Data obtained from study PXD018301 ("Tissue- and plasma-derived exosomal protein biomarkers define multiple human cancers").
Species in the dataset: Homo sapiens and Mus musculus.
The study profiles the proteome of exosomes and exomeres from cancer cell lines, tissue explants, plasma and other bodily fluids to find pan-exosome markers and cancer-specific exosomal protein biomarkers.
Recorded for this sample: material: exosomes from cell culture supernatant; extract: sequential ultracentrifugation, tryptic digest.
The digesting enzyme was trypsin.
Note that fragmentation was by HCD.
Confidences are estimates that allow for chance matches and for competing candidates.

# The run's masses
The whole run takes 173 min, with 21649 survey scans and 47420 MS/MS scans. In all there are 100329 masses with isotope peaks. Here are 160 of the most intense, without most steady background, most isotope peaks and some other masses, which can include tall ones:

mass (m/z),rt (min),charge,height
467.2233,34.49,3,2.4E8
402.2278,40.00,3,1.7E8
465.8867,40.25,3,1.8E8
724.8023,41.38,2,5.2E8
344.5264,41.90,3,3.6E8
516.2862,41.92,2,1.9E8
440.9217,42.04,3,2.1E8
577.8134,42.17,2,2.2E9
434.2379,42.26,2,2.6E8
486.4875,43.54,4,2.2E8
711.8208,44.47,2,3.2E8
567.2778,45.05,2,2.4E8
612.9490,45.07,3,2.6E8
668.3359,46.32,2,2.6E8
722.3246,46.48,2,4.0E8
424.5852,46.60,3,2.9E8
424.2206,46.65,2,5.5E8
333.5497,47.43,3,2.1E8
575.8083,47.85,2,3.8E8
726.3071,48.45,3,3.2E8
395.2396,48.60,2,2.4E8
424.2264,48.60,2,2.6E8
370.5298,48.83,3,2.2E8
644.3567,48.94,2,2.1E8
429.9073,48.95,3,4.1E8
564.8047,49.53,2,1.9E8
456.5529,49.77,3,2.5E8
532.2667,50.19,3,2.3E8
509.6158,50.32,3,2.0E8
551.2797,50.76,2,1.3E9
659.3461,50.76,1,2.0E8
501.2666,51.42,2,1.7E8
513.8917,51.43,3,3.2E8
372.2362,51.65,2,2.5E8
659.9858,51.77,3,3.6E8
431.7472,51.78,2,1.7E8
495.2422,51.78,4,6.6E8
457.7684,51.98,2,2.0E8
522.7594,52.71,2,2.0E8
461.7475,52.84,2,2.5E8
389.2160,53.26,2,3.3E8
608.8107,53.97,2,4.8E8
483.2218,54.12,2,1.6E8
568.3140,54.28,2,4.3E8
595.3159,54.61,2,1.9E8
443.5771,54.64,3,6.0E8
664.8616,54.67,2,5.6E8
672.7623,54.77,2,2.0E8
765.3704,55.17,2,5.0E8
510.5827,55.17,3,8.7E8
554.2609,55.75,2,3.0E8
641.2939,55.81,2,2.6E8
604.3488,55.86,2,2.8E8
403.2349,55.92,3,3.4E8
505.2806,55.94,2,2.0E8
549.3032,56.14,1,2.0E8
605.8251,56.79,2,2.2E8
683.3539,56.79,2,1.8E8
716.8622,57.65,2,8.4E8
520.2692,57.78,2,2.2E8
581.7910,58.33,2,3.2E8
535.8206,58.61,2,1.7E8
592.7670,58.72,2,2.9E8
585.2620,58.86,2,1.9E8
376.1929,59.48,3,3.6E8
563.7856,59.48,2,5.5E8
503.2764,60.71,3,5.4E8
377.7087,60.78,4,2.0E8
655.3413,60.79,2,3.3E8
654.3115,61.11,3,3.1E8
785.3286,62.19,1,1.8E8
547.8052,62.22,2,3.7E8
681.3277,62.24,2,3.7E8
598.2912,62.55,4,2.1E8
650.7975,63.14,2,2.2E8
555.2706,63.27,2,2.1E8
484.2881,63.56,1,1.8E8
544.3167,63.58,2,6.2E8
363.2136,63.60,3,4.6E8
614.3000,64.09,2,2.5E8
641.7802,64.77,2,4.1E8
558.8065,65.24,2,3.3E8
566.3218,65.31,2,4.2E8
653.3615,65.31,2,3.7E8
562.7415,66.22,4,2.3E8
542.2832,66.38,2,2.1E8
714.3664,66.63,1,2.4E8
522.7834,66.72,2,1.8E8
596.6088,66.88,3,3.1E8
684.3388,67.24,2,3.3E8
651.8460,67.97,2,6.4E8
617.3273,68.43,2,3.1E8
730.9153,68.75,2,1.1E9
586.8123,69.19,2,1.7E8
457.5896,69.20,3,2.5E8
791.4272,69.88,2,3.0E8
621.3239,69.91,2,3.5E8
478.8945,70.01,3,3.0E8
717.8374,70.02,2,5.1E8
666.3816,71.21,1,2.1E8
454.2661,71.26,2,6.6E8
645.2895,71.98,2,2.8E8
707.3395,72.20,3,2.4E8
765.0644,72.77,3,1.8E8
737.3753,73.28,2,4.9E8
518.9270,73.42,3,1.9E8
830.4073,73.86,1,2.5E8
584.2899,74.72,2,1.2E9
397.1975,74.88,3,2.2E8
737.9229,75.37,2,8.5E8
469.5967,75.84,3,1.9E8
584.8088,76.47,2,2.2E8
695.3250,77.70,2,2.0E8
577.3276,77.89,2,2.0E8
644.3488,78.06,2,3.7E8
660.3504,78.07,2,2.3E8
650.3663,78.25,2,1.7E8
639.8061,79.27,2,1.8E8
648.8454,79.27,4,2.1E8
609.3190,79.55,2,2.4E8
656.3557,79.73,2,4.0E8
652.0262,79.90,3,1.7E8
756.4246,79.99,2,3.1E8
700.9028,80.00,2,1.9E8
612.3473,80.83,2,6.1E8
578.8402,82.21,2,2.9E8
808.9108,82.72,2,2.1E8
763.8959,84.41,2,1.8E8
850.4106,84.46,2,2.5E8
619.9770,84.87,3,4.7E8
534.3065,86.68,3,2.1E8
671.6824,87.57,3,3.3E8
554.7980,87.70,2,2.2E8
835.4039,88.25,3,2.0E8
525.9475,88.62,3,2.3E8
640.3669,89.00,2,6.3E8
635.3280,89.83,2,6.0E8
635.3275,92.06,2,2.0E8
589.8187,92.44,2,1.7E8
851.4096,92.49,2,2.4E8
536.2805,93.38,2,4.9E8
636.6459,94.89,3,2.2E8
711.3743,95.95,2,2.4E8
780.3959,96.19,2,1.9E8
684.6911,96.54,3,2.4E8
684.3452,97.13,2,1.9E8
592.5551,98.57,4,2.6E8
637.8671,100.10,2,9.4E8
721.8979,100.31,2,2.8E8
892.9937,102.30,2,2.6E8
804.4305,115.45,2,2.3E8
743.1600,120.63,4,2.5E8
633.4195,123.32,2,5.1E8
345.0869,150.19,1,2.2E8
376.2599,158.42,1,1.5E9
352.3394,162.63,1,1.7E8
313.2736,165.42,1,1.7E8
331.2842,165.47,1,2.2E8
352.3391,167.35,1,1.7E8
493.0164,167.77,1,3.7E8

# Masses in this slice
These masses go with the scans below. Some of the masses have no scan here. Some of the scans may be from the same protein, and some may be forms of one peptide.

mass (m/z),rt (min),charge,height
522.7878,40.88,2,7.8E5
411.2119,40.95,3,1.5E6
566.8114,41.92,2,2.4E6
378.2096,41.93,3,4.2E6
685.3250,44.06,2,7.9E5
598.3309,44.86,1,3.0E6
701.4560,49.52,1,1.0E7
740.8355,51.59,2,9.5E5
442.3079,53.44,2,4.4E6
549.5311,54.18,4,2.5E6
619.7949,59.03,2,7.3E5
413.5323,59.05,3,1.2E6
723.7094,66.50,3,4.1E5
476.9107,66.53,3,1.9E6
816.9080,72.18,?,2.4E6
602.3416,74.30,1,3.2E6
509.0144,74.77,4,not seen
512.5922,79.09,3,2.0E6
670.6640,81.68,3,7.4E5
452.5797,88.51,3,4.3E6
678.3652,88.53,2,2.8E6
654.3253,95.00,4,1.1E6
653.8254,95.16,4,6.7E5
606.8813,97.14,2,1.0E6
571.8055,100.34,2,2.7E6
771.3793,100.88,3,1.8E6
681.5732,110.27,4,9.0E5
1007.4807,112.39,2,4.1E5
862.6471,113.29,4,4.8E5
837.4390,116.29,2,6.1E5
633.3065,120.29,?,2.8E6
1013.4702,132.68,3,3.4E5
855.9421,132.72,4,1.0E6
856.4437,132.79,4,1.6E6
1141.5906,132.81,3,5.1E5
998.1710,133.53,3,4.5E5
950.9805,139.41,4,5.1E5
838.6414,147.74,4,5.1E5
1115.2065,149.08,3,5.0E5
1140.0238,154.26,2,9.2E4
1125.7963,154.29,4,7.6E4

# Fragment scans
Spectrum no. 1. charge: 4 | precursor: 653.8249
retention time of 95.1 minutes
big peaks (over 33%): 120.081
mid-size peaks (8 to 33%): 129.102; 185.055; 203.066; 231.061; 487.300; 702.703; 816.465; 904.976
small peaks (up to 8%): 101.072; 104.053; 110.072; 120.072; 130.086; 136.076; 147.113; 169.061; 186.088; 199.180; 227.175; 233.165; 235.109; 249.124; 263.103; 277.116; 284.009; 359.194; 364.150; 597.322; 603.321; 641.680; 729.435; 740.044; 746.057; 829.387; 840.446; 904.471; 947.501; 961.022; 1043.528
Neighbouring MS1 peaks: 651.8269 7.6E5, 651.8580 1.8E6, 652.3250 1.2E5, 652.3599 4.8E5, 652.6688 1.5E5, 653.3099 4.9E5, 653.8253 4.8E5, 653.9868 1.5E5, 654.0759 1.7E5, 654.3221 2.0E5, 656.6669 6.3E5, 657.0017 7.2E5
First choice: DDFEGQLESDRFLLMSGGKPSRK (90%)
Ion assignments: immonium F at 120.081 | y4 at 487.300 | y1-H2O at 129.102 | b2 at 231.061 | a2 at 203.066 | y19^3 at 702.703 | y8 at 816.465 | y1 at 147.113 | int GQ at 186.088 | int FE-CO at 249.124 | y9 at 947.501 | y17^2 at 961.022 | y1-NH3 at 130.086 | immonium M at 104.053 | y7 at 729.435 | int FE at 277.116 | int DF at 263.103 | immonium Q at 101.072 | y16^2 at 904.471 | int LL at 227.175 | int DF-CO at 235.109 | int LL-CO at 199.180 | y16^3 at 603.321

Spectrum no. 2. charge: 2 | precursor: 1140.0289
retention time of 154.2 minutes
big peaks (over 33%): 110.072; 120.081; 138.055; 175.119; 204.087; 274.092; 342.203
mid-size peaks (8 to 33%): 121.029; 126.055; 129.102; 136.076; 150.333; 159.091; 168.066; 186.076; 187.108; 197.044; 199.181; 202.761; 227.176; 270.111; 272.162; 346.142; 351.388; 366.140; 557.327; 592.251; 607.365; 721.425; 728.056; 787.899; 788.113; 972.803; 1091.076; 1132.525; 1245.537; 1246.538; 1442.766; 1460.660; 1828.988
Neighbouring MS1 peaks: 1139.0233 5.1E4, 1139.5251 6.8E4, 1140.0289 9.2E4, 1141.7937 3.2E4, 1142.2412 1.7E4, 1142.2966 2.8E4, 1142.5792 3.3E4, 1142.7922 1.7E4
First choice: ILDVMDMTIFDFLMGNMDR isolated at M+2 (35%); else ILDIMDMTVFDFLMGNMDR isolated at M+2 (30%); else something else (35%)
Ion assignments under the best match: b3 at 342.203 | immonium F at 120.081 | y1 at 175.119 | a2 at 199.181 | y10 13C at 1246.538 | b2 at 227.176 | y10 at 1245.537 | y5 at 592.251 | int DVM at 346.142

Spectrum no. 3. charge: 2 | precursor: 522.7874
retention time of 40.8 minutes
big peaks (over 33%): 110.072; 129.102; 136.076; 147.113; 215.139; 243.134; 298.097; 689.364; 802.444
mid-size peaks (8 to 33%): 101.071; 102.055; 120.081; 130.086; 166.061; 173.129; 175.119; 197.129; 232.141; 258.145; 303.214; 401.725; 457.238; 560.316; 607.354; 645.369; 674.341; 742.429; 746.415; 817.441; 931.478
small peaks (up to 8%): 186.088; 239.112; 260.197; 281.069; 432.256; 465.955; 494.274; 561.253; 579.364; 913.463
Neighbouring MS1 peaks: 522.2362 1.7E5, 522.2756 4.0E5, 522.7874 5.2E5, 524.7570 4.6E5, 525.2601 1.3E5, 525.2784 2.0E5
First choice: LELEQERK (99%)
Ion assignments: a2 at 215.139 | y6 at 802.444 | b2 at 243.134 | y1-H2O at 129.102 | y5 at 689.364 | y1 at 147.113 | y4 at 560.316 | y1-NH3 at 130.086 | y6^2 at 401.725 | y7 at 931.478 | immonium Q at 101.071 | immonium E at 102.055 | y7-H2O^2 at 457.238 | y2 at 303.214 | y7-H2O at 913.463 | y3 at 432.256

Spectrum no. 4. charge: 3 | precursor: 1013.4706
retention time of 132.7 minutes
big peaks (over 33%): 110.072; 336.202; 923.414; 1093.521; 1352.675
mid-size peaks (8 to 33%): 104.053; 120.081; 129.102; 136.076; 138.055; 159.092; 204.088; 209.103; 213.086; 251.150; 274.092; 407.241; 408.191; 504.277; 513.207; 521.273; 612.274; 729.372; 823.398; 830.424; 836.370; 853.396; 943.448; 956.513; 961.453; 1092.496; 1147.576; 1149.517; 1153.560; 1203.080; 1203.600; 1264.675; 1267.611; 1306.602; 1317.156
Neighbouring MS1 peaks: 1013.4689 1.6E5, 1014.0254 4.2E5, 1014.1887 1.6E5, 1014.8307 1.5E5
First choice: HLMSFLTMMGPSPDWNVGLSAEDLC[Carbamidomethyl]TK isolated at M+1 (85%); else HLMSFLTMMGPSPDWN[Deamidated]VGLSAEDLC[Carbamidomethyl]TK (5%)
Ion assignments under the best match: y10 at 1093.521 | immonium H at 110.072 | y8 at 923.414 | immonium W at 159.092 | y1-H2O at 129.102 | b2 at 251.150 | y3 at 408.191 | immonium F at 120.081 | y4 at 521.273 | y7 at 836.370 | b8 at 961.453 | b10 at 1149.517 | int PDWN at 513.207 | b6 at 729.372 | b9 at 1092.496 | b8-H2O at 943.448 | b7 at 830.424 | immonium M at 104.053 | int PD at 213.086 | b24-H2O^2 at 1306.602 | int PDWNV at 612.274

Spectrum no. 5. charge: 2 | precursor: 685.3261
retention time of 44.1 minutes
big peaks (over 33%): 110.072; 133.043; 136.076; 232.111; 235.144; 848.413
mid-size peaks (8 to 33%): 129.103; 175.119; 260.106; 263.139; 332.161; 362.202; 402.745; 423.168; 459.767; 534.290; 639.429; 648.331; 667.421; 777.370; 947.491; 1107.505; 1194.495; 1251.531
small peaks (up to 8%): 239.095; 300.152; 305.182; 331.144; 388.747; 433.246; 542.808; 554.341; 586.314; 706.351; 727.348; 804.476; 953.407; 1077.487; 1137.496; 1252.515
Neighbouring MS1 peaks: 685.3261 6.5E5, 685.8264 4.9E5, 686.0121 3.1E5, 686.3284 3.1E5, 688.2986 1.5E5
First choice: YVC[Carbamidomethyl]VAENTAGSAK (99%)
Ion assignments: a2 at 235.144 | immonium Y at 136.076 | y9 at 848.413 | int VC[Carbamidomethyl]-CO at 232.111 | immonium C(cam) at 133.043 | b3 at 423.168 | y11 at 1107.505 | int VC[Carbamidomethyl] at 260.106 | b2 at 263.139 | y10 at 947.491 | y4 at 362.202 | y7 at 648.331 | y8 at 777.370 | y6 at 534.290 | y1-H2O at 129.103 | y5 at 433.246 | y3 at 305.182 | int C[Carbamidomethyl]VA at 331.144
Probable co-eluting peptide: RVLGQLHGGPSSC[Carbamidomethyl]SATGTNR (3+), giving y1 at 175.119 | b5 at 554.341 | b6 at 667.421 | y7 at 706.351 | y9 at 953.407 | y11 at 1137.496 | y13 at 1251.531

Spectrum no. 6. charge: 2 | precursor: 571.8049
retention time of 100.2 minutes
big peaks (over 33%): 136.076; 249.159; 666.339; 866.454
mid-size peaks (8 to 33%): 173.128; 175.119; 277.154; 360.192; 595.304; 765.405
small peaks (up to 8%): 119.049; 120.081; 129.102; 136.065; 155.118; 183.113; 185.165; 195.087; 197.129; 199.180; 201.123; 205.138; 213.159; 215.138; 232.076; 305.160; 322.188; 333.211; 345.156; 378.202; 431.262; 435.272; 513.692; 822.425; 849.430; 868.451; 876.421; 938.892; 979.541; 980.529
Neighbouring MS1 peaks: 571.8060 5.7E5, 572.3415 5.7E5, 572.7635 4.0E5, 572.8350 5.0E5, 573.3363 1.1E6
First choice: YLTVAC[Carbamidomethyl]IFR (99%)
Ion assignments: immonium Y at 136.076 | y7 at 866.454 | a2 at 249.159 | y5 at 666.339 | y6 at 765.405 | b2 at 277.154 | int TV-CO at 173.128 | y4 at 595.304 | b3-H2O at 360.192 | y1 at 175.119 | int TV at 201.123 | y8 at 979.541 | y2-NH3 at 305.160 | b3 at 378.202 | immonium F at 120.081 | y3 at 435.272 | y2 at 322.188 | int LT-H2O at 197.129 | y7-NH3 at 849.430 | int LT at 215.138 | int AC[Carbamidomethyl] at 232.076 | int AC[Carbamidomethyl]I at 345.156 | int TV-H2O at 183.113

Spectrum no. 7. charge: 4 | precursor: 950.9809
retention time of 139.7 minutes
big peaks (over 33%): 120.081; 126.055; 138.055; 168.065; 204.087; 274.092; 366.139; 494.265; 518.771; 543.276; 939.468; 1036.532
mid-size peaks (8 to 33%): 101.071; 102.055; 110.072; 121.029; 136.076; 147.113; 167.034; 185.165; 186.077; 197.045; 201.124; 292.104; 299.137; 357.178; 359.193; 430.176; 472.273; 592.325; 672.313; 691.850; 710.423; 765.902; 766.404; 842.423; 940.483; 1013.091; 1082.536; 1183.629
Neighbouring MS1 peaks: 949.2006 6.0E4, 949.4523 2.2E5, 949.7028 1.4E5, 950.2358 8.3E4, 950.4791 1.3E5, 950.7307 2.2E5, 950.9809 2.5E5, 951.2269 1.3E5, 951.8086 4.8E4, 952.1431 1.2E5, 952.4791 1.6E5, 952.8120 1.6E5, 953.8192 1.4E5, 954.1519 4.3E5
First choice: LVLNRNPVNYFAEVEQLAFDPSNMPPGIEPSPDK isolated at M+3 (85%); else something else (15%)
Ion assignments: y10 at 1036.532 | y10^2 at 518.771 | immonium F at 120.081 | y9 at 939.468 | y5 at 543.276 | b13^2 13C at 766.404 | a2 at 185.165 | y3 at 359.193 | y1 at 147.113 | b6 at 710.423 | int PSNM at 430.176 | immonium Y at 136.076 | b10^2 at 592.325 | b13^2 at 765.902 | y6 at 672.313 | y8 at 842.423 | immonium Q at 101.071 | immonium E at 102.055 | int VEQ at 357.178

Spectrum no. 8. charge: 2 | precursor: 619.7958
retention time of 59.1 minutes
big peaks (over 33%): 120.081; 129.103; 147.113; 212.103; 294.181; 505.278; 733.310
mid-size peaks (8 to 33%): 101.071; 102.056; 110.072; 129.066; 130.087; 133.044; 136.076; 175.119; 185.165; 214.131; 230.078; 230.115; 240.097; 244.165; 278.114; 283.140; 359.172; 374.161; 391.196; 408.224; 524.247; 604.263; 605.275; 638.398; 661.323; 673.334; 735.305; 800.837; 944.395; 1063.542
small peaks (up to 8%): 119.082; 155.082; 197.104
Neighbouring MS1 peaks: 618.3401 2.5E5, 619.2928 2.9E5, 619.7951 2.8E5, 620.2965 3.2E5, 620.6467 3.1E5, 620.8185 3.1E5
First choice: GRC[Carbamidomethyl]PFDPNFK isolated at M+1 (99%)
Ion assignments: b6 at 733.310 | y4 at 505.278 | y1-H2O at 129.103 | int PN at 212.103 | immonium F at 120.081 | y2 at 294.181 | y1 at 147.113 | y1-NH3 at 130.087 | y3-NH3 at 391.196 | int PNF at 359.172 | y3 at 408.224 | b2 at 214.131 | b3 at 374.161 | immonium C(cam) at 133.044 | b2-NH3 at 197.104

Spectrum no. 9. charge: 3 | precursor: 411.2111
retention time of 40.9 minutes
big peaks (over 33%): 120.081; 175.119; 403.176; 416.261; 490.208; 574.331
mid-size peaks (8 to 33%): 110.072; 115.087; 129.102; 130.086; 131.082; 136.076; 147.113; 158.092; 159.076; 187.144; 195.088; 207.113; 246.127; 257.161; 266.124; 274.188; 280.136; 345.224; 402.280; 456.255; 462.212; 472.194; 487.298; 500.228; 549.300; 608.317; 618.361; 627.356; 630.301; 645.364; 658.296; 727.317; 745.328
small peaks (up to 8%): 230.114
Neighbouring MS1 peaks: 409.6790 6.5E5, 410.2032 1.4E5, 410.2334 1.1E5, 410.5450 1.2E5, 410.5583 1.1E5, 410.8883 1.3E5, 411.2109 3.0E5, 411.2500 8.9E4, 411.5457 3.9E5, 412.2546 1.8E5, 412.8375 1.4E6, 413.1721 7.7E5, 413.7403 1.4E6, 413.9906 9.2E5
First choice: RM[Oxidation]DAPASAAAVR (99%)
Ion assignments: b4 at 490.208 | y4 at 416.261 | y6 at 574.331 | y1 at 175.119 | y3 at 345.224 | y5 at 487.298 | y2 at 274.188 | int AS-CO at 131.082 | b6 at 658.296 | b4-H2O at 472.194 | a6 at 630.301 | b7-H2O at 727.317 | y2-NH3 at 257.161 | int AS at 159.076 | y7-H2O at 627.356 | y7 at 645.364 | y1-NH3 at 158.092 | a4 at 462.212 | b7 at 745.328 | int ASA at 230.114

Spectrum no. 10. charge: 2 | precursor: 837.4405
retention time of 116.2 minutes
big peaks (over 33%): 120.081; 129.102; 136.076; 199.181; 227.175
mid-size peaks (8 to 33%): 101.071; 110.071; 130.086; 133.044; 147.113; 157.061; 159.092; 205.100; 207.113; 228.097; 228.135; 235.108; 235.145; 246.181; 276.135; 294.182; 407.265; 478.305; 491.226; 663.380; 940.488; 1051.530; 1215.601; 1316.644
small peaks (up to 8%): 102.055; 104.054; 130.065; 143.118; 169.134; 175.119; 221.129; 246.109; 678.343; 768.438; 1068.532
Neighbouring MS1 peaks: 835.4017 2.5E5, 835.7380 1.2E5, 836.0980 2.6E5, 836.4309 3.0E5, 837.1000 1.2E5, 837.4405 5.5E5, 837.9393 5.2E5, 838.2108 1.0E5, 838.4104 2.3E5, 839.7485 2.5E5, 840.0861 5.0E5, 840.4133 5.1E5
First choice: LIMTFQNYGQALFK (99%)
Ion assignments: immonium Y at 136.076 | immonium F at 120.081 | y1-H2O at 129.102 | a2 at 199.181 | b2 at 227.175 | y1 at 147.113 | y1-NH3 at 130.086 | y2 at 294.182 | y8 at 940.488 | int TFQN at 491.226 | y11 at 1316.644 | y10 at 1215.601 | immonium Q at 101.071 | y6 at 663.380 | int FQ at 276.135 | y4 at 478.305 | y9-NH3 at 1051.530 | y3 at 407.265 | b9 at 1068.532 | immonium M at 104.054

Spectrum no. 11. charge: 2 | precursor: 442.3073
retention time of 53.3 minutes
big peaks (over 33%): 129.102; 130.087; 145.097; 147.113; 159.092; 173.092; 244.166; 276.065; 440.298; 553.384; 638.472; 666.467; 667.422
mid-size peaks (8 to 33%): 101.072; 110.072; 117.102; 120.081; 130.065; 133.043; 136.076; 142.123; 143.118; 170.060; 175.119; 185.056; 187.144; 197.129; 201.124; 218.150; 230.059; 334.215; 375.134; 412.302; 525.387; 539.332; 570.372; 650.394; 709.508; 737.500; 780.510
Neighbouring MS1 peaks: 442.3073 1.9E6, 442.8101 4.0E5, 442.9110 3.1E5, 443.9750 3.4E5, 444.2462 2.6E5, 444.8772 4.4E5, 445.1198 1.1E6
First choice: RALVILAK (80%); else something else (20%)
Ion assignments: b5 at 553.384 | y1-H2O at 129.102 | y1 at 147.113 | y1-NH3 at 130.087 | b6 at 666.467 | b4 at 440.298 | a6 at 638.472 | y2 at 218.150 | a5 at 525.387 | a7 at 709.508 | y2-NH3 at 201.124 | b7 at 737.500 | a4 at 412.302

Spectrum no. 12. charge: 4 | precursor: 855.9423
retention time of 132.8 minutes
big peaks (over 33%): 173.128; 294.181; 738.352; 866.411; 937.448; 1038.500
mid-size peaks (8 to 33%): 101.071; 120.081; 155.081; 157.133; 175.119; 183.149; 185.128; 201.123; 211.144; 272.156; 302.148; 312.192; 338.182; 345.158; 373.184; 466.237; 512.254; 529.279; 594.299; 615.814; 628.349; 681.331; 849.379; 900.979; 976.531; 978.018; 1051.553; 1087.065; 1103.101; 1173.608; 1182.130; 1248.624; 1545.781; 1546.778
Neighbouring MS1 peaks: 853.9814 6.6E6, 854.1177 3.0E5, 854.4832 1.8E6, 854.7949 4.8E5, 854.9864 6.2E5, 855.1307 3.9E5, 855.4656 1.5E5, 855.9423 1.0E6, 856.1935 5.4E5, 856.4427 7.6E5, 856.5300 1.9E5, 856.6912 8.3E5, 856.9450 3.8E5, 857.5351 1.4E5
First choice: LAVNMVPFPRLHFFMPGFAPLTAQGSQQYR (99%)
Ion assignments: y6 at 738.352 | y7 at 866.411 | y9 at 1038.500 | int PLT-H2O at 294.181 | y8 at 937.448 | immonium F at 120.081 | int PL-CO at 183.149 | y1 at 175.119 | b5 at 529.279 | y11 at 1248.624 | int PL at 211.144 | b2 at 185.128 | y5 at 681.331 | b19^2 at 1087.065 | b15^2 at 900.979 | b5-NH3 at 512.254 | int PGF at 302.148 | int PLT at 312.192 | int VNM at 345.158 | int PGFA at 373.184 | b18^2 at 1051.553 | y2 at 338.182 | b6 at 628.349 | b17^2 at 978.018 | int PG at 155.081 | immonium Q at 101.071 | y3 at 466.237 | y7-NH3 at 849.379 | y11-H2O^2 at 615.814 | a2 at 157.133 | y4 at 594.299

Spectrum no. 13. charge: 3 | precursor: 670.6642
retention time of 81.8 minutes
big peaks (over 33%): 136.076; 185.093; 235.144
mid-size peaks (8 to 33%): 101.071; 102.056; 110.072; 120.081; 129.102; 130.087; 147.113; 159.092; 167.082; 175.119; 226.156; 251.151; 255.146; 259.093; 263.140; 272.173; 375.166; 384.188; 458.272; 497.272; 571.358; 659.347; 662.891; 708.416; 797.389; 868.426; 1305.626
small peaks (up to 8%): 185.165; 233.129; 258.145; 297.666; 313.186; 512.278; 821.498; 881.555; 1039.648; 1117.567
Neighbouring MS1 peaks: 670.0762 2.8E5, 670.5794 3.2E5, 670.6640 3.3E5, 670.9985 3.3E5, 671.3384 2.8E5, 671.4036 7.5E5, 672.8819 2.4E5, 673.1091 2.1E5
First choice: VYEEIASTSSGQVFHLDK (90%)
Ion assignments: immonium Y at 136.076 | a2 at 235.144 | immonium H at 110.072 | immonium F at 120.081 | y1-H2O at 129.102 | y1 at 147.113 | b2 at 263.140 | y5 at 659.347 | immonium Q at 101.071 | y12 at 1305.626 | immonium E at 102.056 | y1-NH3 at 130.087 | y10 at 1117.567 | y4 at 512.278

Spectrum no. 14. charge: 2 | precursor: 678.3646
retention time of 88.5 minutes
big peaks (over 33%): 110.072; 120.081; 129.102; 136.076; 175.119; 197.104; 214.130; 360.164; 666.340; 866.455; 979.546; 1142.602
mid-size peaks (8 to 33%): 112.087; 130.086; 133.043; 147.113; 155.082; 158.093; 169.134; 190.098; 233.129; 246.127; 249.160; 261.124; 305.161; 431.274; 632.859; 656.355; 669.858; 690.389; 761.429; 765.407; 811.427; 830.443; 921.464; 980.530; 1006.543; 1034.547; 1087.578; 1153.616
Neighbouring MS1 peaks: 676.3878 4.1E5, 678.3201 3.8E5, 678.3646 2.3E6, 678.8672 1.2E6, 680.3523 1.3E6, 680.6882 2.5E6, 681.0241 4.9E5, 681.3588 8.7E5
Compared with scan 6, this peptide measures about 213.12 Da heavier. Shared peaks include scan 6's y1, y5, y6, y7 and y8.
First choice: GRYLTVAC[Carbamidomethyl]IFR (99%)
Ion assignments: b2-NH3 at 197.104 | immonium Y at 136.076 | y1 at 175.119 | y9 at 1142.602 | immonium F at 120.081 | y7 at 866.455 | b3-NH3 at 360.164 | y8 at 979.546 | b2 at 214.130 | y5 at 666.340 | b8 at 921.464 | y6 at 765.407 | y2-NH3 at 305.161 | y1-NH3 at 158.093 | b7 at 761.429 | immonium C(cam) at 133.043 | immonium R-NH3 at 112.087 | prec-NH3^2 at 669.858 | b6 at 690.389 | b9 at 1034.547

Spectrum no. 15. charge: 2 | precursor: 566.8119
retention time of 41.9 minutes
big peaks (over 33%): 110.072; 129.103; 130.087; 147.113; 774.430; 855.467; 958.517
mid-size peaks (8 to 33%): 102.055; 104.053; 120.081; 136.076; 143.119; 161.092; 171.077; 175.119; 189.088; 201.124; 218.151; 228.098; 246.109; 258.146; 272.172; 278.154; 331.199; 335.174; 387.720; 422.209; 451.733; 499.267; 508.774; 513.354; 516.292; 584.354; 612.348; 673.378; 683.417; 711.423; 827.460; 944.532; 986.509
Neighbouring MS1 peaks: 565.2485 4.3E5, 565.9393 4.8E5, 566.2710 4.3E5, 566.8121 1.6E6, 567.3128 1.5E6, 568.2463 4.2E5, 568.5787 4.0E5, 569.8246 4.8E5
First choice: TSGITC[Carbamidomethyl]IKPR (99%)
Ion assignments: y6 at 774.430 | b9 at 958.517 | y1 at 175.119 | b3-H2O at 228.098 | y5 at 673.378 | y8 at 944.532 | y2 at 272.172 | a2 at 161.092 | int SGI at 258.146 | b2-H2O at 171.077 | y6^2 at 387.720 | b3 at 246.109 | y4 at 513.354 | b2 at 189.088 | y9^2 at 516.292

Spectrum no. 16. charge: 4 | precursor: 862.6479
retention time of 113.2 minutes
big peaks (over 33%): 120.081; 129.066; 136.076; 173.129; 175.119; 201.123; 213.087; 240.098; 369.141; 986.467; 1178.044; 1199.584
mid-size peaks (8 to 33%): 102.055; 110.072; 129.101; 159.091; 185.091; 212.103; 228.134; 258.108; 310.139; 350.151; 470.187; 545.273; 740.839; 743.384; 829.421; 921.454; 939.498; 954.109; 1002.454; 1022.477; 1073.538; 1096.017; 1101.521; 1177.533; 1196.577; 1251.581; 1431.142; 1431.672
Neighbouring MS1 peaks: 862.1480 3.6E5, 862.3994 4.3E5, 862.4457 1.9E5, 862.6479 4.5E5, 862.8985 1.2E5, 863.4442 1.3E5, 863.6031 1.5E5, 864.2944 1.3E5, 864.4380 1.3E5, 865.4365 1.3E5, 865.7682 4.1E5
First choice: EQETPPDFFYFSDYERHNAEIAAFHLDR isolated at M+3 (90%)
Ion assignments: b2-H2O at 240.098 | y24^3 at 986.467 | immonium F at 120.081 | y1 at 175.119 | int PD at 213.087 | y19^2 13C at 1178.044 | immonium Y at 136.076 | b3-H2O at 369.141 | y18^2 at 1096.017 | y17^2 at 1022.477 | y15^2 at 921.454 | immonium H at 110.072 | int PPD at 310.139 | a1 at 102.055 | b2 at 258.108 | y7 at 829.421 | y19^2 at 1177.533 | int PD-CO at 185.091 | y23^3 at 954.109 | b4-H2O at 470.187

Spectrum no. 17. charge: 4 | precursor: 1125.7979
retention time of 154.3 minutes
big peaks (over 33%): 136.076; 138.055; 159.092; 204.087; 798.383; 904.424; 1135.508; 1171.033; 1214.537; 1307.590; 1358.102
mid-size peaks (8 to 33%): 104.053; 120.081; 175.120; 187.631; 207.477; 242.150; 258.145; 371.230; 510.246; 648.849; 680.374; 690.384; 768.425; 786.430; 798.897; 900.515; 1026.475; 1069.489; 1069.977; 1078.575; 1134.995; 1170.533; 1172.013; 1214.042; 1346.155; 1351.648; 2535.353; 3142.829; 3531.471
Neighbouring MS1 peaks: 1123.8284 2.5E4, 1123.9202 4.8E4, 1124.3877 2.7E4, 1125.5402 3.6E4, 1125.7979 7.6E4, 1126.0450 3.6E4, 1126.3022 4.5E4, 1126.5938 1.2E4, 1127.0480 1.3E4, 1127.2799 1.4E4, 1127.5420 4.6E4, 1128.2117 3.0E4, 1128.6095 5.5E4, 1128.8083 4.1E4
First choice: SGLLQSSLITLYTMYLTWSAMSN[Deamidated]EPDRSC[Carbamidomethyl]NPNLMSFITR isolated at M+1 (90%)
Ion assignments: immonium Y at 136.076 | y22^2 at 1307.590 | y21^2 at 1214.537 | y20^2 at 1171.033 | y13^2 at 798.383 | y15^2 at 904.424 | immonium W at 159.092 | y19^2 at 1135.508 | y23^2 at 1358.102 | b3 at 258.145 | y9 at 1078.575 | int LQ at 242.150 | immonium M at 104.053 | immonium F at 120.081 | b4 at 371.230 | y17^2 at 1026.475 | b8 at 786.430 | y1 at 175.120 | y18^2 at 1069.977 | b8-H2O at 768.425

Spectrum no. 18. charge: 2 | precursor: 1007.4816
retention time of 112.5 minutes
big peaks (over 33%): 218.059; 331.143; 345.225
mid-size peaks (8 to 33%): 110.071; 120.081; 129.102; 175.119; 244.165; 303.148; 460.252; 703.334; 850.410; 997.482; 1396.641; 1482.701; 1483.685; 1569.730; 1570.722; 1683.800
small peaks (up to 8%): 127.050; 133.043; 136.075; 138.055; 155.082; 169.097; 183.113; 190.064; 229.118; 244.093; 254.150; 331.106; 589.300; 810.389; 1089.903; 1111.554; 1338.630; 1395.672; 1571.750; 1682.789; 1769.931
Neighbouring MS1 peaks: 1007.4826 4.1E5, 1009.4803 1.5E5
First choice: C[Carbamidomethyl]GILSSGNNLFFNEDGLR isolated at M+1 (99%)
Ion assignments: b3 at 331.143 | b2 at 218.059 | y3 at 345.225 | y14 13C at 1570.722 | a3 at 303.148 | y8 at 997.482 | y13 at 1482.701 | y7 at 850.410 | y14 at 1569.730 | y1 at 175.119 | y6 at 703.334 | immonium F at 120.081 | y4 at 460.252 | y15 13C at 1683.800 | y15 at 1682.789 | a1 at 133.043 | y12 at 1395.672 | a2 at 190.064 | y5 at 589.300 | y11 at 1338.630 | int NE at 244.093

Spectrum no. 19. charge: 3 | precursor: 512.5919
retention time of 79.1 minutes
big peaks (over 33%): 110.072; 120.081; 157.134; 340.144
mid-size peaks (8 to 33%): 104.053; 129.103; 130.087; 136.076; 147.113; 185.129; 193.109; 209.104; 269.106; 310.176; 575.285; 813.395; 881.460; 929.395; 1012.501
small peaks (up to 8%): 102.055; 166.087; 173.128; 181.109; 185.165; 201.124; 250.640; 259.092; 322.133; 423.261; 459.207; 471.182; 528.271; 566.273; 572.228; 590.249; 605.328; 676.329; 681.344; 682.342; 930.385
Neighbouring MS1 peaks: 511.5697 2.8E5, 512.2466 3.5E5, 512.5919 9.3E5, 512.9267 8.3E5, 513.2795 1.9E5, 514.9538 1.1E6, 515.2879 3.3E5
First choice: AIMAHMTVEEIYK (99%)
Ion assignments: a2 at 157.134 | immonium H at 110.072 | int MAH at 340.144 | immonium Y at 136.076 | y1-H2O at 129.103 | y1 at 147.113 | y2 at 310.176 | y1-NH3 at 130.087 | y7 at 881.460 | y8 at 1012.501 | int AH at 209.104 | int HM at 269.106 | b2 at 185.129 | y9^2 at 575.285 | immonium M at 104.053 | int EE at 259.092 | y3 at 423.261 | int TVEE at 459.207 | int TV at 201.124 | y11^2 at 676.329 | y9-H2O^2 at 566.273 | int MAHM at 471.182 | immonium E at 102.055 | int AH-CO at 181.109 | int TV-CO at 173.128 | y5 at 681.344

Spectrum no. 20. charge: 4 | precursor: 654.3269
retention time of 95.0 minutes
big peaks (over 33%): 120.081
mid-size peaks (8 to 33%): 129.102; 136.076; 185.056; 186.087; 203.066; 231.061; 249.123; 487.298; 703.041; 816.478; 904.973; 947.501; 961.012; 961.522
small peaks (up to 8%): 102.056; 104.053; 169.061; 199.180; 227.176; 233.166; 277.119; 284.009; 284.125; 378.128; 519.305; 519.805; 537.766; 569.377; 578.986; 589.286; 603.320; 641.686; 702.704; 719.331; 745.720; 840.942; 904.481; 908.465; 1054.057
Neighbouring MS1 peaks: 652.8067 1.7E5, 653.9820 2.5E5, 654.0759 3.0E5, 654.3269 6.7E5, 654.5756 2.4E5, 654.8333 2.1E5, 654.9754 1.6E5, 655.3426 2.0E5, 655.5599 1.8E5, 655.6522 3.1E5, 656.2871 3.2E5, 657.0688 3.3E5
First choice: DDFEGQLESDRFLLMSGGKPSRK isolated at M+2 (90%)
Ion assignments: immonium F at 120.081 | y1-H2O at 129.102 | y19^3 13C at 703.041 | y8 at 816.478 | y17^2 13C at 961.522 | int GQ at 186.087 | y4 at 487.298 | b2 at 231.061 | y9 at 947.501 | int FE-CO at 249.123 | y17^2 at 961.012 | a2 at 203.066 | int FE at 277.119 | y16^2 at 904.481 | immonium E at 102.056 | int LL-CO at 199.180 | immonium M at 104.053 | y16^3 at 603.320 | y20^3 at 745.720 | int LL at 227.176 | b3 at 378.128 | y19^3 at 702.704

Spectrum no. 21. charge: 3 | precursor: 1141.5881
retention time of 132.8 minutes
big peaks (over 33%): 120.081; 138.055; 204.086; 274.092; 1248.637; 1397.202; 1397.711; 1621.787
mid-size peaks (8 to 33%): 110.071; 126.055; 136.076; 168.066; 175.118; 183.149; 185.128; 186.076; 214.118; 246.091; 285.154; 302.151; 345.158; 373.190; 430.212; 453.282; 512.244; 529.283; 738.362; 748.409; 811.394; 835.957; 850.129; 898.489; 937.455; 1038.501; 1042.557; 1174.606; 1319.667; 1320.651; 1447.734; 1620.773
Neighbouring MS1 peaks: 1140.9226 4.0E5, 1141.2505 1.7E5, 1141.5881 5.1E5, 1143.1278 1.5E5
First choice: LAVNMVPFPRLHFFMPGFAPLTAQGSQQYR isolated at M+2 (85%); else something else (15%)
Ion assignments: y24^2 13C at 1397.711 | y11 at 1248.637 | y24^2 at 1397.202 | immonium F at 120.081 | int VNM at 345.158 | b5 at 529.283 | int PGF at 302.151 | y12 at 1319.667 | immonium H at 110.071 | b2 at 185.128 | y9 at 1038.501 | int PGFA at 373.190 | immonium Y at 136.076 | y1 at 175.118 | y8 at 937.455 | b5-NH3 at 512.244 | b18-H2O^2 at 1042.557 | int AVN at 285.154 | y6 at 738.362

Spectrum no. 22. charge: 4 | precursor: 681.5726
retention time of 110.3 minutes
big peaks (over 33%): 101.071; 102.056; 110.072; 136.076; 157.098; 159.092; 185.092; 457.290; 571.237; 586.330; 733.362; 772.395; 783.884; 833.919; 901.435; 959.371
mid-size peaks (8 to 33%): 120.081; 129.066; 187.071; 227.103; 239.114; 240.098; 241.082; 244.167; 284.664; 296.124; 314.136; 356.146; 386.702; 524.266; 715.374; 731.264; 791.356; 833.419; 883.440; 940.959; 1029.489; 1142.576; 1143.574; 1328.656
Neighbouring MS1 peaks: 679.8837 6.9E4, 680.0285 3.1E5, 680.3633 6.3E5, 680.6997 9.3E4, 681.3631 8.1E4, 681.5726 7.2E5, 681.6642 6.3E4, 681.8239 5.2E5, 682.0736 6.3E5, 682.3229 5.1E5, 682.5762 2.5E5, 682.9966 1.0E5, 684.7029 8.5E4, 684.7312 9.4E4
First choice: SPEEQC[Carbamidomethyl]LDVVTHWIQEGEEGRPK (98%)
Ion assignments: y5 at 586.330 | y7 at 772.395 | immonium H at 110.072 | immonium E at 102.056 | y4 at 457.290 | a2 at 157.098 | immonium Q at 101.071 | y8 at 901.435 | b2 at 185.092 | b8 at 959.371 | y12^2 at 733.362 | y13^2 at 783.884 | b5 at 571.237 | immonium W at 159.092 | y11 at 1328.656 | int TH at 239.114 | b13^2 at 791.356 | y7^2 at 386.702 | y5-H2O^2 at 284.664 | y2 at 244.167 | y6 at 715.374 | b6 at 731.264 | y10 at 1142.576 | b3 at 314.136 | int PE at 227.103 | y9 at 1029.489 | int EG at 187.071 | b3-H2O at 296.124 | y14^2 at 833.419 | int PEE at 356.146

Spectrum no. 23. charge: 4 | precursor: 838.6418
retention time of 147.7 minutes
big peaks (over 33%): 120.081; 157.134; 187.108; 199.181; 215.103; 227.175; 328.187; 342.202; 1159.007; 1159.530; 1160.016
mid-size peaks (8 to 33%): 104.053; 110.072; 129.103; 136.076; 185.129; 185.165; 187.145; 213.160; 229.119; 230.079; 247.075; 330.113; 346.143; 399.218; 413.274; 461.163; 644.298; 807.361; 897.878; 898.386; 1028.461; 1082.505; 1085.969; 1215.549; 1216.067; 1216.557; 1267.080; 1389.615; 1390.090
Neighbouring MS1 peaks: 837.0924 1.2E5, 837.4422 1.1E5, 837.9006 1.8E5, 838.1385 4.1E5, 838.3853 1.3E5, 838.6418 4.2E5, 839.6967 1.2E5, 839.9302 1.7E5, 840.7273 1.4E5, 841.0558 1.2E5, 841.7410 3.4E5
First choice: ILDVMDMTIFDFLMGNMDRHHYETFEK isolated at M+3 (55%); else something else (45%)
Ion assignments: a2 at 199.181 | immonium F at 120.081 | int LDV at 328.187 | b3 at 342.202 | b2 at 227.175 | y18^2 at 1159.007 | immonium H at 110.072 | b21^2 at 1267.080 | immonium Y at 136.076 | immonium M at 104.053 | y14^2 13C at 898.386 | int DVM at 346.143 | y1-H2O at 129.103 | y19^2 at 1215.549 | y14^2 at 897.878

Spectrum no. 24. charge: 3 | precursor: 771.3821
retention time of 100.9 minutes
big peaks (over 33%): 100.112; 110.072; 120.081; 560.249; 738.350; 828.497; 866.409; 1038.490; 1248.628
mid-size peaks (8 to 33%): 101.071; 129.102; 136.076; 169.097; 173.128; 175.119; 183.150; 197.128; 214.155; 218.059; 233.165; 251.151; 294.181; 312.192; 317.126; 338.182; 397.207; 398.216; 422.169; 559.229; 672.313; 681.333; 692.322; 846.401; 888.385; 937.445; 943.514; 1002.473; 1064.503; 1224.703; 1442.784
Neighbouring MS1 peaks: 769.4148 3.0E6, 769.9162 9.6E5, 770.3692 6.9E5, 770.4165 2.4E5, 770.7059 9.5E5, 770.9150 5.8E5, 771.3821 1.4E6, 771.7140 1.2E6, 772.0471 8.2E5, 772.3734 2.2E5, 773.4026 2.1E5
Compared with scan 12, the neutral mass is about 1108.62 Da lighter. The peaks in common include scan 12's y1, y2, y5, y6, y7, y8, y9 and y11.
First choice: LHFFM[Oxidation]PGFAPLTAQGSQQYR (99%)
Ion assignments: immonium F at 120.081 | y6 at 738.350 | immonium H at 110.072 | y7 at 866.409 | y9 at 1038.490 | y11 at 1248.628 | b9 at 1064.503 | y8 at 937.445 | b5 at 692.322 | y1 at 175.119 | immonium Y at 136.076 | y2 at 338.182 | int PLT-H2O at 294.181 | int AP at 169.097 | b2 at 251.151 | immonium Q at 101.071 | b3 at 398.216 | b7 at 846.401 | int PLT at 312.192 | y5 at 681.333

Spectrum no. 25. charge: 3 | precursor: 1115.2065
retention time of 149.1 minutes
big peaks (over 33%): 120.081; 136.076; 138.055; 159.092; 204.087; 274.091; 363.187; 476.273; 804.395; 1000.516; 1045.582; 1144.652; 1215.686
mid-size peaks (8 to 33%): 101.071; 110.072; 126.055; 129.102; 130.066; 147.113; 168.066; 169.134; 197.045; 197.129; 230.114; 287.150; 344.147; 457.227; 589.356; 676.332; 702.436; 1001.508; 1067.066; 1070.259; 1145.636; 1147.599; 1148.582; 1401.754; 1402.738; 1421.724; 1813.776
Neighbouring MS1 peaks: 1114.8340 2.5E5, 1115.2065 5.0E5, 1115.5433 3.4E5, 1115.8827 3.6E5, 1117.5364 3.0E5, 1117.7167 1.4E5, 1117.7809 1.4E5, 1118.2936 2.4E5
First choice: FRWWQPVFSGEDYDQWAVDDIIILSEK isolated at M+1 (95%)
Ion assignments: b5 at 804.395 | y11 at 1215.686 | y9 at 1045.582 | immonium F at 120.081 | y4 at 476.273 | immonium Y at 136.076 | immonium W at 159.092 | b7 at 1000.516 | y10 at 1144.652 | y3 at 363.187 | y5 at 589.356 | y2-NH3^2 at 130.066 | b8 at 1147.599 | y1 at 147.113 | int PV at 197.129 | int PV-CO at 169.134 | b2-NH3 at 287.150 | y1-H2O at 129.102 | b4 at 676.332 | y6 at 702.436 | y12 at 1401.754 | immonium Q at 101.071 | b14 at 1813.776 | int DDI at 344.147 | int DDII at 457.227

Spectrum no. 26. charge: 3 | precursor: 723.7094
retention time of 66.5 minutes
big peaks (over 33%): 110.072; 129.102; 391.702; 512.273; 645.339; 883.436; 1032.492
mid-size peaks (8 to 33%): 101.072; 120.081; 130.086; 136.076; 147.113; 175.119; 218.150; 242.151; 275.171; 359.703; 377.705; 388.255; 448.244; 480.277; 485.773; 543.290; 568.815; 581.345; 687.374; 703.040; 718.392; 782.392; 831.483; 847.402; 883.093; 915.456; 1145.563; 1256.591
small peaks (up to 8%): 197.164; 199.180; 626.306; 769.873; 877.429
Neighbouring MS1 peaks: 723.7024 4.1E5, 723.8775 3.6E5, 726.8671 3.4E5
First choice: M[Oxidation]REIVHIQIGQC[Carbamidomethyl]GNQIGAK isolated at M+1 (99%)
Ion assignments: b6^2 at 391.702 | immonium H at 110.072 | y1-H2O at 129.102 | b5 at 645.339 | y10 at 1032.492 | b8^2 at 512.273 | y3 at 275.171 | y1 at 147.113 | b7^2 at 448.244 | b6 at 782.392 | y8 at 847.402 | y11 at 1145.563 | y1-NH3 at 130.086 | int IQ at 242.151 | immonium Q at 101.072 | y4 at 388.255 | b9^2 at 568.815 | b7-CH4SO at 831.483 | y7 at 687.374 | y2 at 218.150 | b13^2 at 769.873

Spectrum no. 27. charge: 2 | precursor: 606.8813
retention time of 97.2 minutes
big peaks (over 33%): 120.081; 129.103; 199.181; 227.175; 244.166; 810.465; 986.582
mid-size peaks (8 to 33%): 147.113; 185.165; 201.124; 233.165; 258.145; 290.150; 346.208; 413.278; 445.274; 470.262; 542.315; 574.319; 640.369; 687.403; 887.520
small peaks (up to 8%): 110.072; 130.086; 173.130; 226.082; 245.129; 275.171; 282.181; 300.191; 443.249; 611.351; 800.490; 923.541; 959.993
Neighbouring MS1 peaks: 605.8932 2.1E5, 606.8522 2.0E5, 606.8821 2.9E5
First choice: ILVSLIEVAQK (99%)
Ion assignments: a2 at 199.181 | b2 at 227.175 | y1-H2O at 129.103 | y9 at 986.582 | y8 at 887.520 | y6 at 687.403 | y3 at 346.208 | y5 at 574.319 | y4 at 445.274 | int SL at 201.124 | y1 at 147.113 | y2-NH3 at 258.145 | b4 at 413.278 | y1-NH3 at 130.086 | int LVS at 300.191 | int SLIE at 443.249 | y2 at 275.171 | int LVS-H2O at 282.181 | y7 at 800.490 | int SL-CO at 173.130

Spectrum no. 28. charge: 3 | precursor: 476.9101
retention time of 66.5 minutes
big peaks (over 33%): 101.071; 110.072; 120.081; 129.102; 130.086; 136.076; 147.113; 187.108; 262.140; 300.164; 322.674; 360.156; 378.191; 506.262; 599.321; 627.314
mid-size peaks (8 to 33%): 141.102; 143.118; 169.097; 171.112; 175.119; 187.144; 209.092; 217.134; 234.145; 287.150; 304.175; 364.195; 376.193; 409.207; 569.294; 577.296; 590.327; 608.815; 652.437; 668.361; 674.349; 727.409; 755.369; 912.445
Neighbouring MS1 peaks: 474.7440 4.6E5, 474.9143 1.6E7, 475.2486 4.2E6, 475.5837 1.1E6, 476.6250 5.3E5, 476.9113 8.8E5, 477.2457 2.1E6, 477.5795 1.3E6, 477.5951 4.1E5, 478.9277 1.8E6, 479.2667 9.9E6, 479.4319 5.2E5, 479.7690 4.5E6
First choice: FRWHQPAPFDK (99%)
Ion assignments: y4 at 506.262 | b4 at 627.314 | immonium F at 120.081 | y1-H2O at 129.102 | immonium Q at 101.071 | b5^2 at 378.191 | y2 at 262.140 | y1 at 147.113 | y1-NH3 at 130.086 | int PFD at 360.156 | immonium H at 110.072 | a4 at 599.321 | int PA-CO at 141.102 | b5 at 755.369 | b2-NH3 at 287.150 | int PA at 169.097 | y6 at 674.349 | y5 at 577.296 | y3 at 409.207 | b2 at 304.175

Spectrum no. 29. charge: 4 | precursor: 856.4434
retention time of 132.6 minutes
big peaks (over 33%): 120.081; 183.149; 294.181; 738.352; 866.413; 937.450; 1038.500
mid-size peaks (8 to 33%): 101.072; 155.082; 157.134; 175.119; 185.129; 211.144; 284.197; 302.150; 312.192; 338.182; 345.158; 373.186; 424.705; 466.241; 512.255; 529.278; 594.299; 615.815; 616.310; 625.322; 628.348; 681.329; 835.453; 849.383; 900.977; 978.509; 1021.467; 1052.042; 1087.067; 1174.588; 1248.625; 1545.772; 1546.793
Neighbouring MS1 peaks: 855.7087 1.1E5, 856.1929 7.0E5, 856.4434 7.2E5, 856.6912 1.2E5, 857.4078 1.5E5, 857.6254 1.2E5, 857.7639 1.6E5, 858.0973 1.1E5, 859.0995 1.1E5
First choice: LAVNMVPFPRLHFFMPGFAPLTAQGSQQYR isolated at M+2 (99%)
Ion assignments: y6 at 738.352 | y7 at 866.413 | y9 at 1038.500 | int PL-CO at 183.149 | immonium F at 120.081 | y8 at 937.450 | int PLT-H2O at 294.181 | b2 at 185.129 | int PL at 211.144 | int PGF at 302.150 | y1 at 175.119 | y11 at 1248.625 | b5 at 529.278 | b19^2 at 1087.067 | y5 at 681.329 | int PGFA at 373.186 | y2 at 338.182 | int VNM at 345.158 | b15^2 at 900.977 | y7-H2O^2 at 424.705 | int PLT at 312.192 | int PG at 155.082 | y4 at 594.299 | b14^2 at 835.453 | y11-NH3^2 at 616.310 | b5-NH3 at 512.255 | y7-NH3 at 849.383 | b6 at 628.348 | immonium Q at 101.072 | b3 at 284.197 | a2 at 157.134 | y9-NH3 at 1021.467 | y11-H2O^2 at 615.815 | y3 at 466.241

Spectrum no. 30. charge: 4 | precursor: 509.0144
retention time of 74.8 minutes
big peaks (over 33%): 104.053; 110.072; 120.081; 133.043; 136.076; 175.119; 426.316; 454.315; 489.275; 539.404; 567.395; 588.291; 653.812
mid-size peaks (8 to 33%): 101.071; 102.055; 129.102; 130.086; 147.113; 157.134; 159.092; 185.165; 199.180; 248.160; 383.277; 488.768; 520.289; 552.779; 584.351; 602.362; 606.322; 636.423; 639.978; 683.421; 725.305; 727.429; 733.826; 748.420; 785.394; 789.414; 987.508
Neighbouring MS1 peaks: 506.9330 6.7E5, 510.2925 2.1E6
First choice: RILALC[Carbamidomethyl]MGNHELYMRR (90%)
Ion assignments: immonium Y at 136.076 | b4 at 454.315 | y1 at 175.119 | y9^2 at 588.291 | immonium C(cam) at 133.043 | b5 at 567.395 | y10^2 at 653.812 | immonium H at 110.072 | immonium M at 104.053 | a4 at 426.316 | a5 at 539.404 | y11^2 at 733.826 | b6 at 727.429 | b3 at 383.277 | immonium E at 102.055

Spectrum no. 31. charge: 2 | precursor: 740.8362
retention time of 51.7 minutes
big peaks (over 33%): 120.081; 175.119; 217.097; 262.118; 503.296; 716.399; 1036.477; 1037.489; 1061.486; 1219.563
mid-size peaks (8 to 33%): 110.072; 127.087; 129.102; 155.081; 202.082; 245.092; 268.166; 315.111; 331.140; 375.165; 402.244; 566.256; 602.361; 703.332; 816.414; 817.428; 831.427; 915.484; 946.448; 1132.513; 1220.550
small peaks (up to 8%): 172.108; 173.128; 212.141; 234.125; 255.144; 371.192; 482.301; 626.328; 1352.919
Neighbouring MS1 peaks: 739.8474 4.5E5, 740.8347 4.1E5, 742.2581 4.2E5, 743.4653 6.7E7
First choice: FNSAN[Deamidated]DDNVTQVR (99%)
Ion assignments: immonium F at 120.081 | y9 at 1061.486 | b2 at 262.118 | y1 at 175.119 | y4 at 503.296 | y11 at 1219.563 | y6 at 716.399 | y7 at 831.427 | b3-H2O at 331.140 | y8 at 946.448 | y10 at 1132.513 | b2-NH3 at 245.092 | y5 at 602.361 | int NS at 202.082 | y3 at 402.244 | a2 at 234.125

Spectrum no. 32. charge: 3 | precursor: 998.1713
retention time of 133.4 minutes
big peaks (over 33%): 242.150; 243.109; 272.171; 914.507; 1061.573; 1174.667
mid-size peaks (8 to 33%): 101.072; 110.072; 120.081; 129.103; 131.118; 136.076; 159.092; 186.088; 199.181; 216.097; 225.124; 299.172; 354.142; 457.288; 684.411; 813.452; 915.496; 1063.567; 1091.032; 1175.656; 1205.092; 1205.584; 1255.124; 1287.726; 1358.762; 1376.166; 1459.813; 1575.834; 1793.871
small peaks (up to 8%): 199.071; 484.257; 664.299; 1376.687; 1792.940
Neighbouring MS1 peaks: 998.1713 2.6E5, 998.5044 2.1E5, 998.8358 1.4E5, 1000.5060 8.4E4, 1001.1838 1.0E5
First choice: IQGGQVDIDC[Carbamidomethyl]LSMDTALIFTENIGKPR isolated at M+1 (99%)
Ion assignments: y9 at 1061.573 | y10 at 1174.667 | b2 at 242.150 | y8 at 914.507 | y2 at 272.171 | int QGG at 243.109 | y4 at 457.288 | y11 at 1287.726 | immonium F at 120.081 | y6 at 684.411 | b2-NH3 at 225.124 | y21^2 13C at 1205.584 | int QG at 186.088 | immonium Q at 101.072 | y7 at 813.452 | y19^2 at 1091.032 | y21^2 at 1205.092 | y13 at 1459.813 | b3 at 299.172 | y12 at 1358.762 | b5 at 484.257 | y16 at 1792.940

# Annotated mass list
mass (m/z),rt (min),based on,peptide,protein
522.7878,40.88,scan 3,LELEQERK,MSN
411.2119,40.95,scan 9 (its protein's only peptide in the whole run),RM[Oxidation]DAPASAAAVR,AKR7A2 (rests on one peptide)
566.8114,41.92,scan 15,TSGITC[Carbamidomethyl]IKPR,RELN
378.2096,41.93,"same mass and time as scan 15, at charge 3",TSGITC[Carbamidomethyl]IKPR,RELN
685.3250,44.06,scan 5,YVC[Carbamidomethyl]VAENTAGSAK,HMCN1
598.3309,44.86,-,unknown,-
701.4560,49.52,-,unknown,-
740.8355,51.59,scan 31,FNSAN[Deamidated]DDNVTQVR,"CAT of Bos taurus, a contaminant"
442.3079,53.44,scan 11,RALVILAK (uncertain),"PARK7, if the peptide is right"
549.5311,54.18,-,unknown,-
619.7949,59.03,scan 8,GRC[Carbamidomethyl]PFDPNFK isolated at M+1,SEMA4B
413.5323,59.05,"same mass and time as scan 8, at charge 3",GRC[Carbamidomethyl]PFDPNFK isolated at M+1,SEMA4B
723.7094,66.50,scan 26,M[Oxidation]REIVHIQIGQC[Carbamidomethyl]GNQIGAK isolated at M+1,TUBB1
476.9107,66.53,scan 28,FRWHQPAPFDK,RELN
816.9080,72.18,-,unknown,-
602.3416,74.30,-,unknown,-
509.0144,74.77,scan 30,RILALC[Carbamidomethyl]MGNHELYMRR,MSN (or a close relative)
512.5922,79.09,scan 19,AIMAHMTVEEIYK,FLOT1
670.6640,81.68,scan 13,VYEEIASTSSGQVFHLDK,HMCN1
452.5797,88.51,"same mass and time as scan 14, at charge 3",GRYLTVAC[Carbamidomethyl]IFR,TUBB1
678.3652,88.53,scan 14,GRYLTVAC[Carbamidomethyl]IFR,TUBB1
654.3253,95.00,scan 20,DDFEGQLESDRFLLMSGGKPSRK isolated at M+2,RELN
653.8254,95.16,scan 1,DDFEGQLESDRFLLMSGGKPSRK,RELN
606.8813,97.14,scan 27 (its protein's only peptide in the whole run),ILVSLIEVAQK,UBAC1 (rests on one peptide)
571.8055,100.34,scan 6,YLTVAC[Carbamidomethyl]IFR,TUBB1
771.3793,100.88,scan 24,LHFFM[Oxidation]PGFAPLTAQGSQQYR,TUBB1
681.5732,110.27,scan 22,SPEEQC[Carbamidomethyl]LDVVTHWIQEGEEGRPK,PLAUR
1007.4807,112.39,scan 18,C[Carbamidomethyl]GILSSGNNLFFNEDGLR isolated at M+1,RELN
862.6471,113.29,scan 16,EQETPPDFFYFSDYERHNAEIAAFHLDR isolated at M+3,FAM20C
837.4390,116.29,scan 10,LIMTFQNYGQALFK,FAM20C
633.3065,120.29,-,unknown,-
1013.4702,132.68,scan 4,HLMSFLTMMGPSPDWNVGLSAEDLC[Carbamidomethyl]TK isolated at M+1,SPON1
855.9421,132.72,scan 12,LAVNMVPFPRLHFFMPGFAPLTAQGSQQYR,TUBB1
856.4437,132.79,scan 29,LAVNMVPFPRLHFFMPGFAPLTAQGSQQYR isolated at M+2,TUBB1
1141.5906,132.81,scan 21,LAVNMVPFPRLHFFMPGFAPLTAQGSQQYR isolated at M+2,TUBB1
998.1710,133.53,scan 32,IQGGQVDIDC[Carbamidomethyl]LSMDTALIFTENIGKPR isolated at M+1,RELN
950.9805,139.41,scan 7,LVLNRNPVNYFAEVEQLAFDPSNMPPGIEPSPDK isolated at M+3,"CAT of Bos taurus, a contaminant"
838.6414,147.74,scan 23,ILDVMDMTIFDFLMGNMDRHHYETFEK isolated at M+3 (uncertain),"FAM20C, if the peptide is right"
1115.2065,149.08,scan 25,FRWWQPVFSGEDYDQWAVDDIIILSEK isolated at M+1,RELN
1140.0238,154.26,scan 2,ILDVMDMTIFDFLMGNMDR isolated at M+2 (only a guess),"FAM20C, if the peptide is right"
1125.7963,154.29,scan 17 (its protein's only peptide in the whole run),SGLLQSSLITLYTMYLTWSAMSN[Deamidated]EPDRSC[Carbamidomethyl]NPNLMSFITR isolated at M+1,SERINC3 (rests on one peptide)

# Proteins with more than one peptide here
- Scans 1, 15, 18, 20, 25, 28 and 32: 6 peptides of Reelin (RELN, P78509). These scans cover residues 1197-1223, 1516-1525, 1623-1649, 2171-2211 and 2456-2466 of its 3460 residues.
- Scans 3 and 30: 2 peptides of Moesin (MSN, P26038). These scans cover residues 279-294 and 373-380 of its 577 residues. 1 of the peptides could also come from a close relative.
- Scans 5 and 13: 2 peptides of Hemicentin-1 (HMCN1, Q96RW7). These scans cover residues 185-202 and 2941-2953 of its 5635 residues.
- Scans 6, 12, 14, 21, 24, 26 and 29: 5 peptides of Tubulin beta-1 chain (TUBB1, Q9H4B7). These scans cover residues 1-19, 253-282 and 308-318 of its 451 residues.
- Scans 7 and 31: 2 peptides of Catalase (CAT, P00432, Bos taurus), a common contaminant. These scans cover residues 316-349 and 432-444 of its 527 residues.
- Scans 10 and 16: 2 peptides of Extracellular serine/threonine protein kinase FAM20C (FAM20C, Q8IXL6). These scans cover residues 272-285 and 292-319 of its 584 residues. Scans 2 and 23 may belong here too.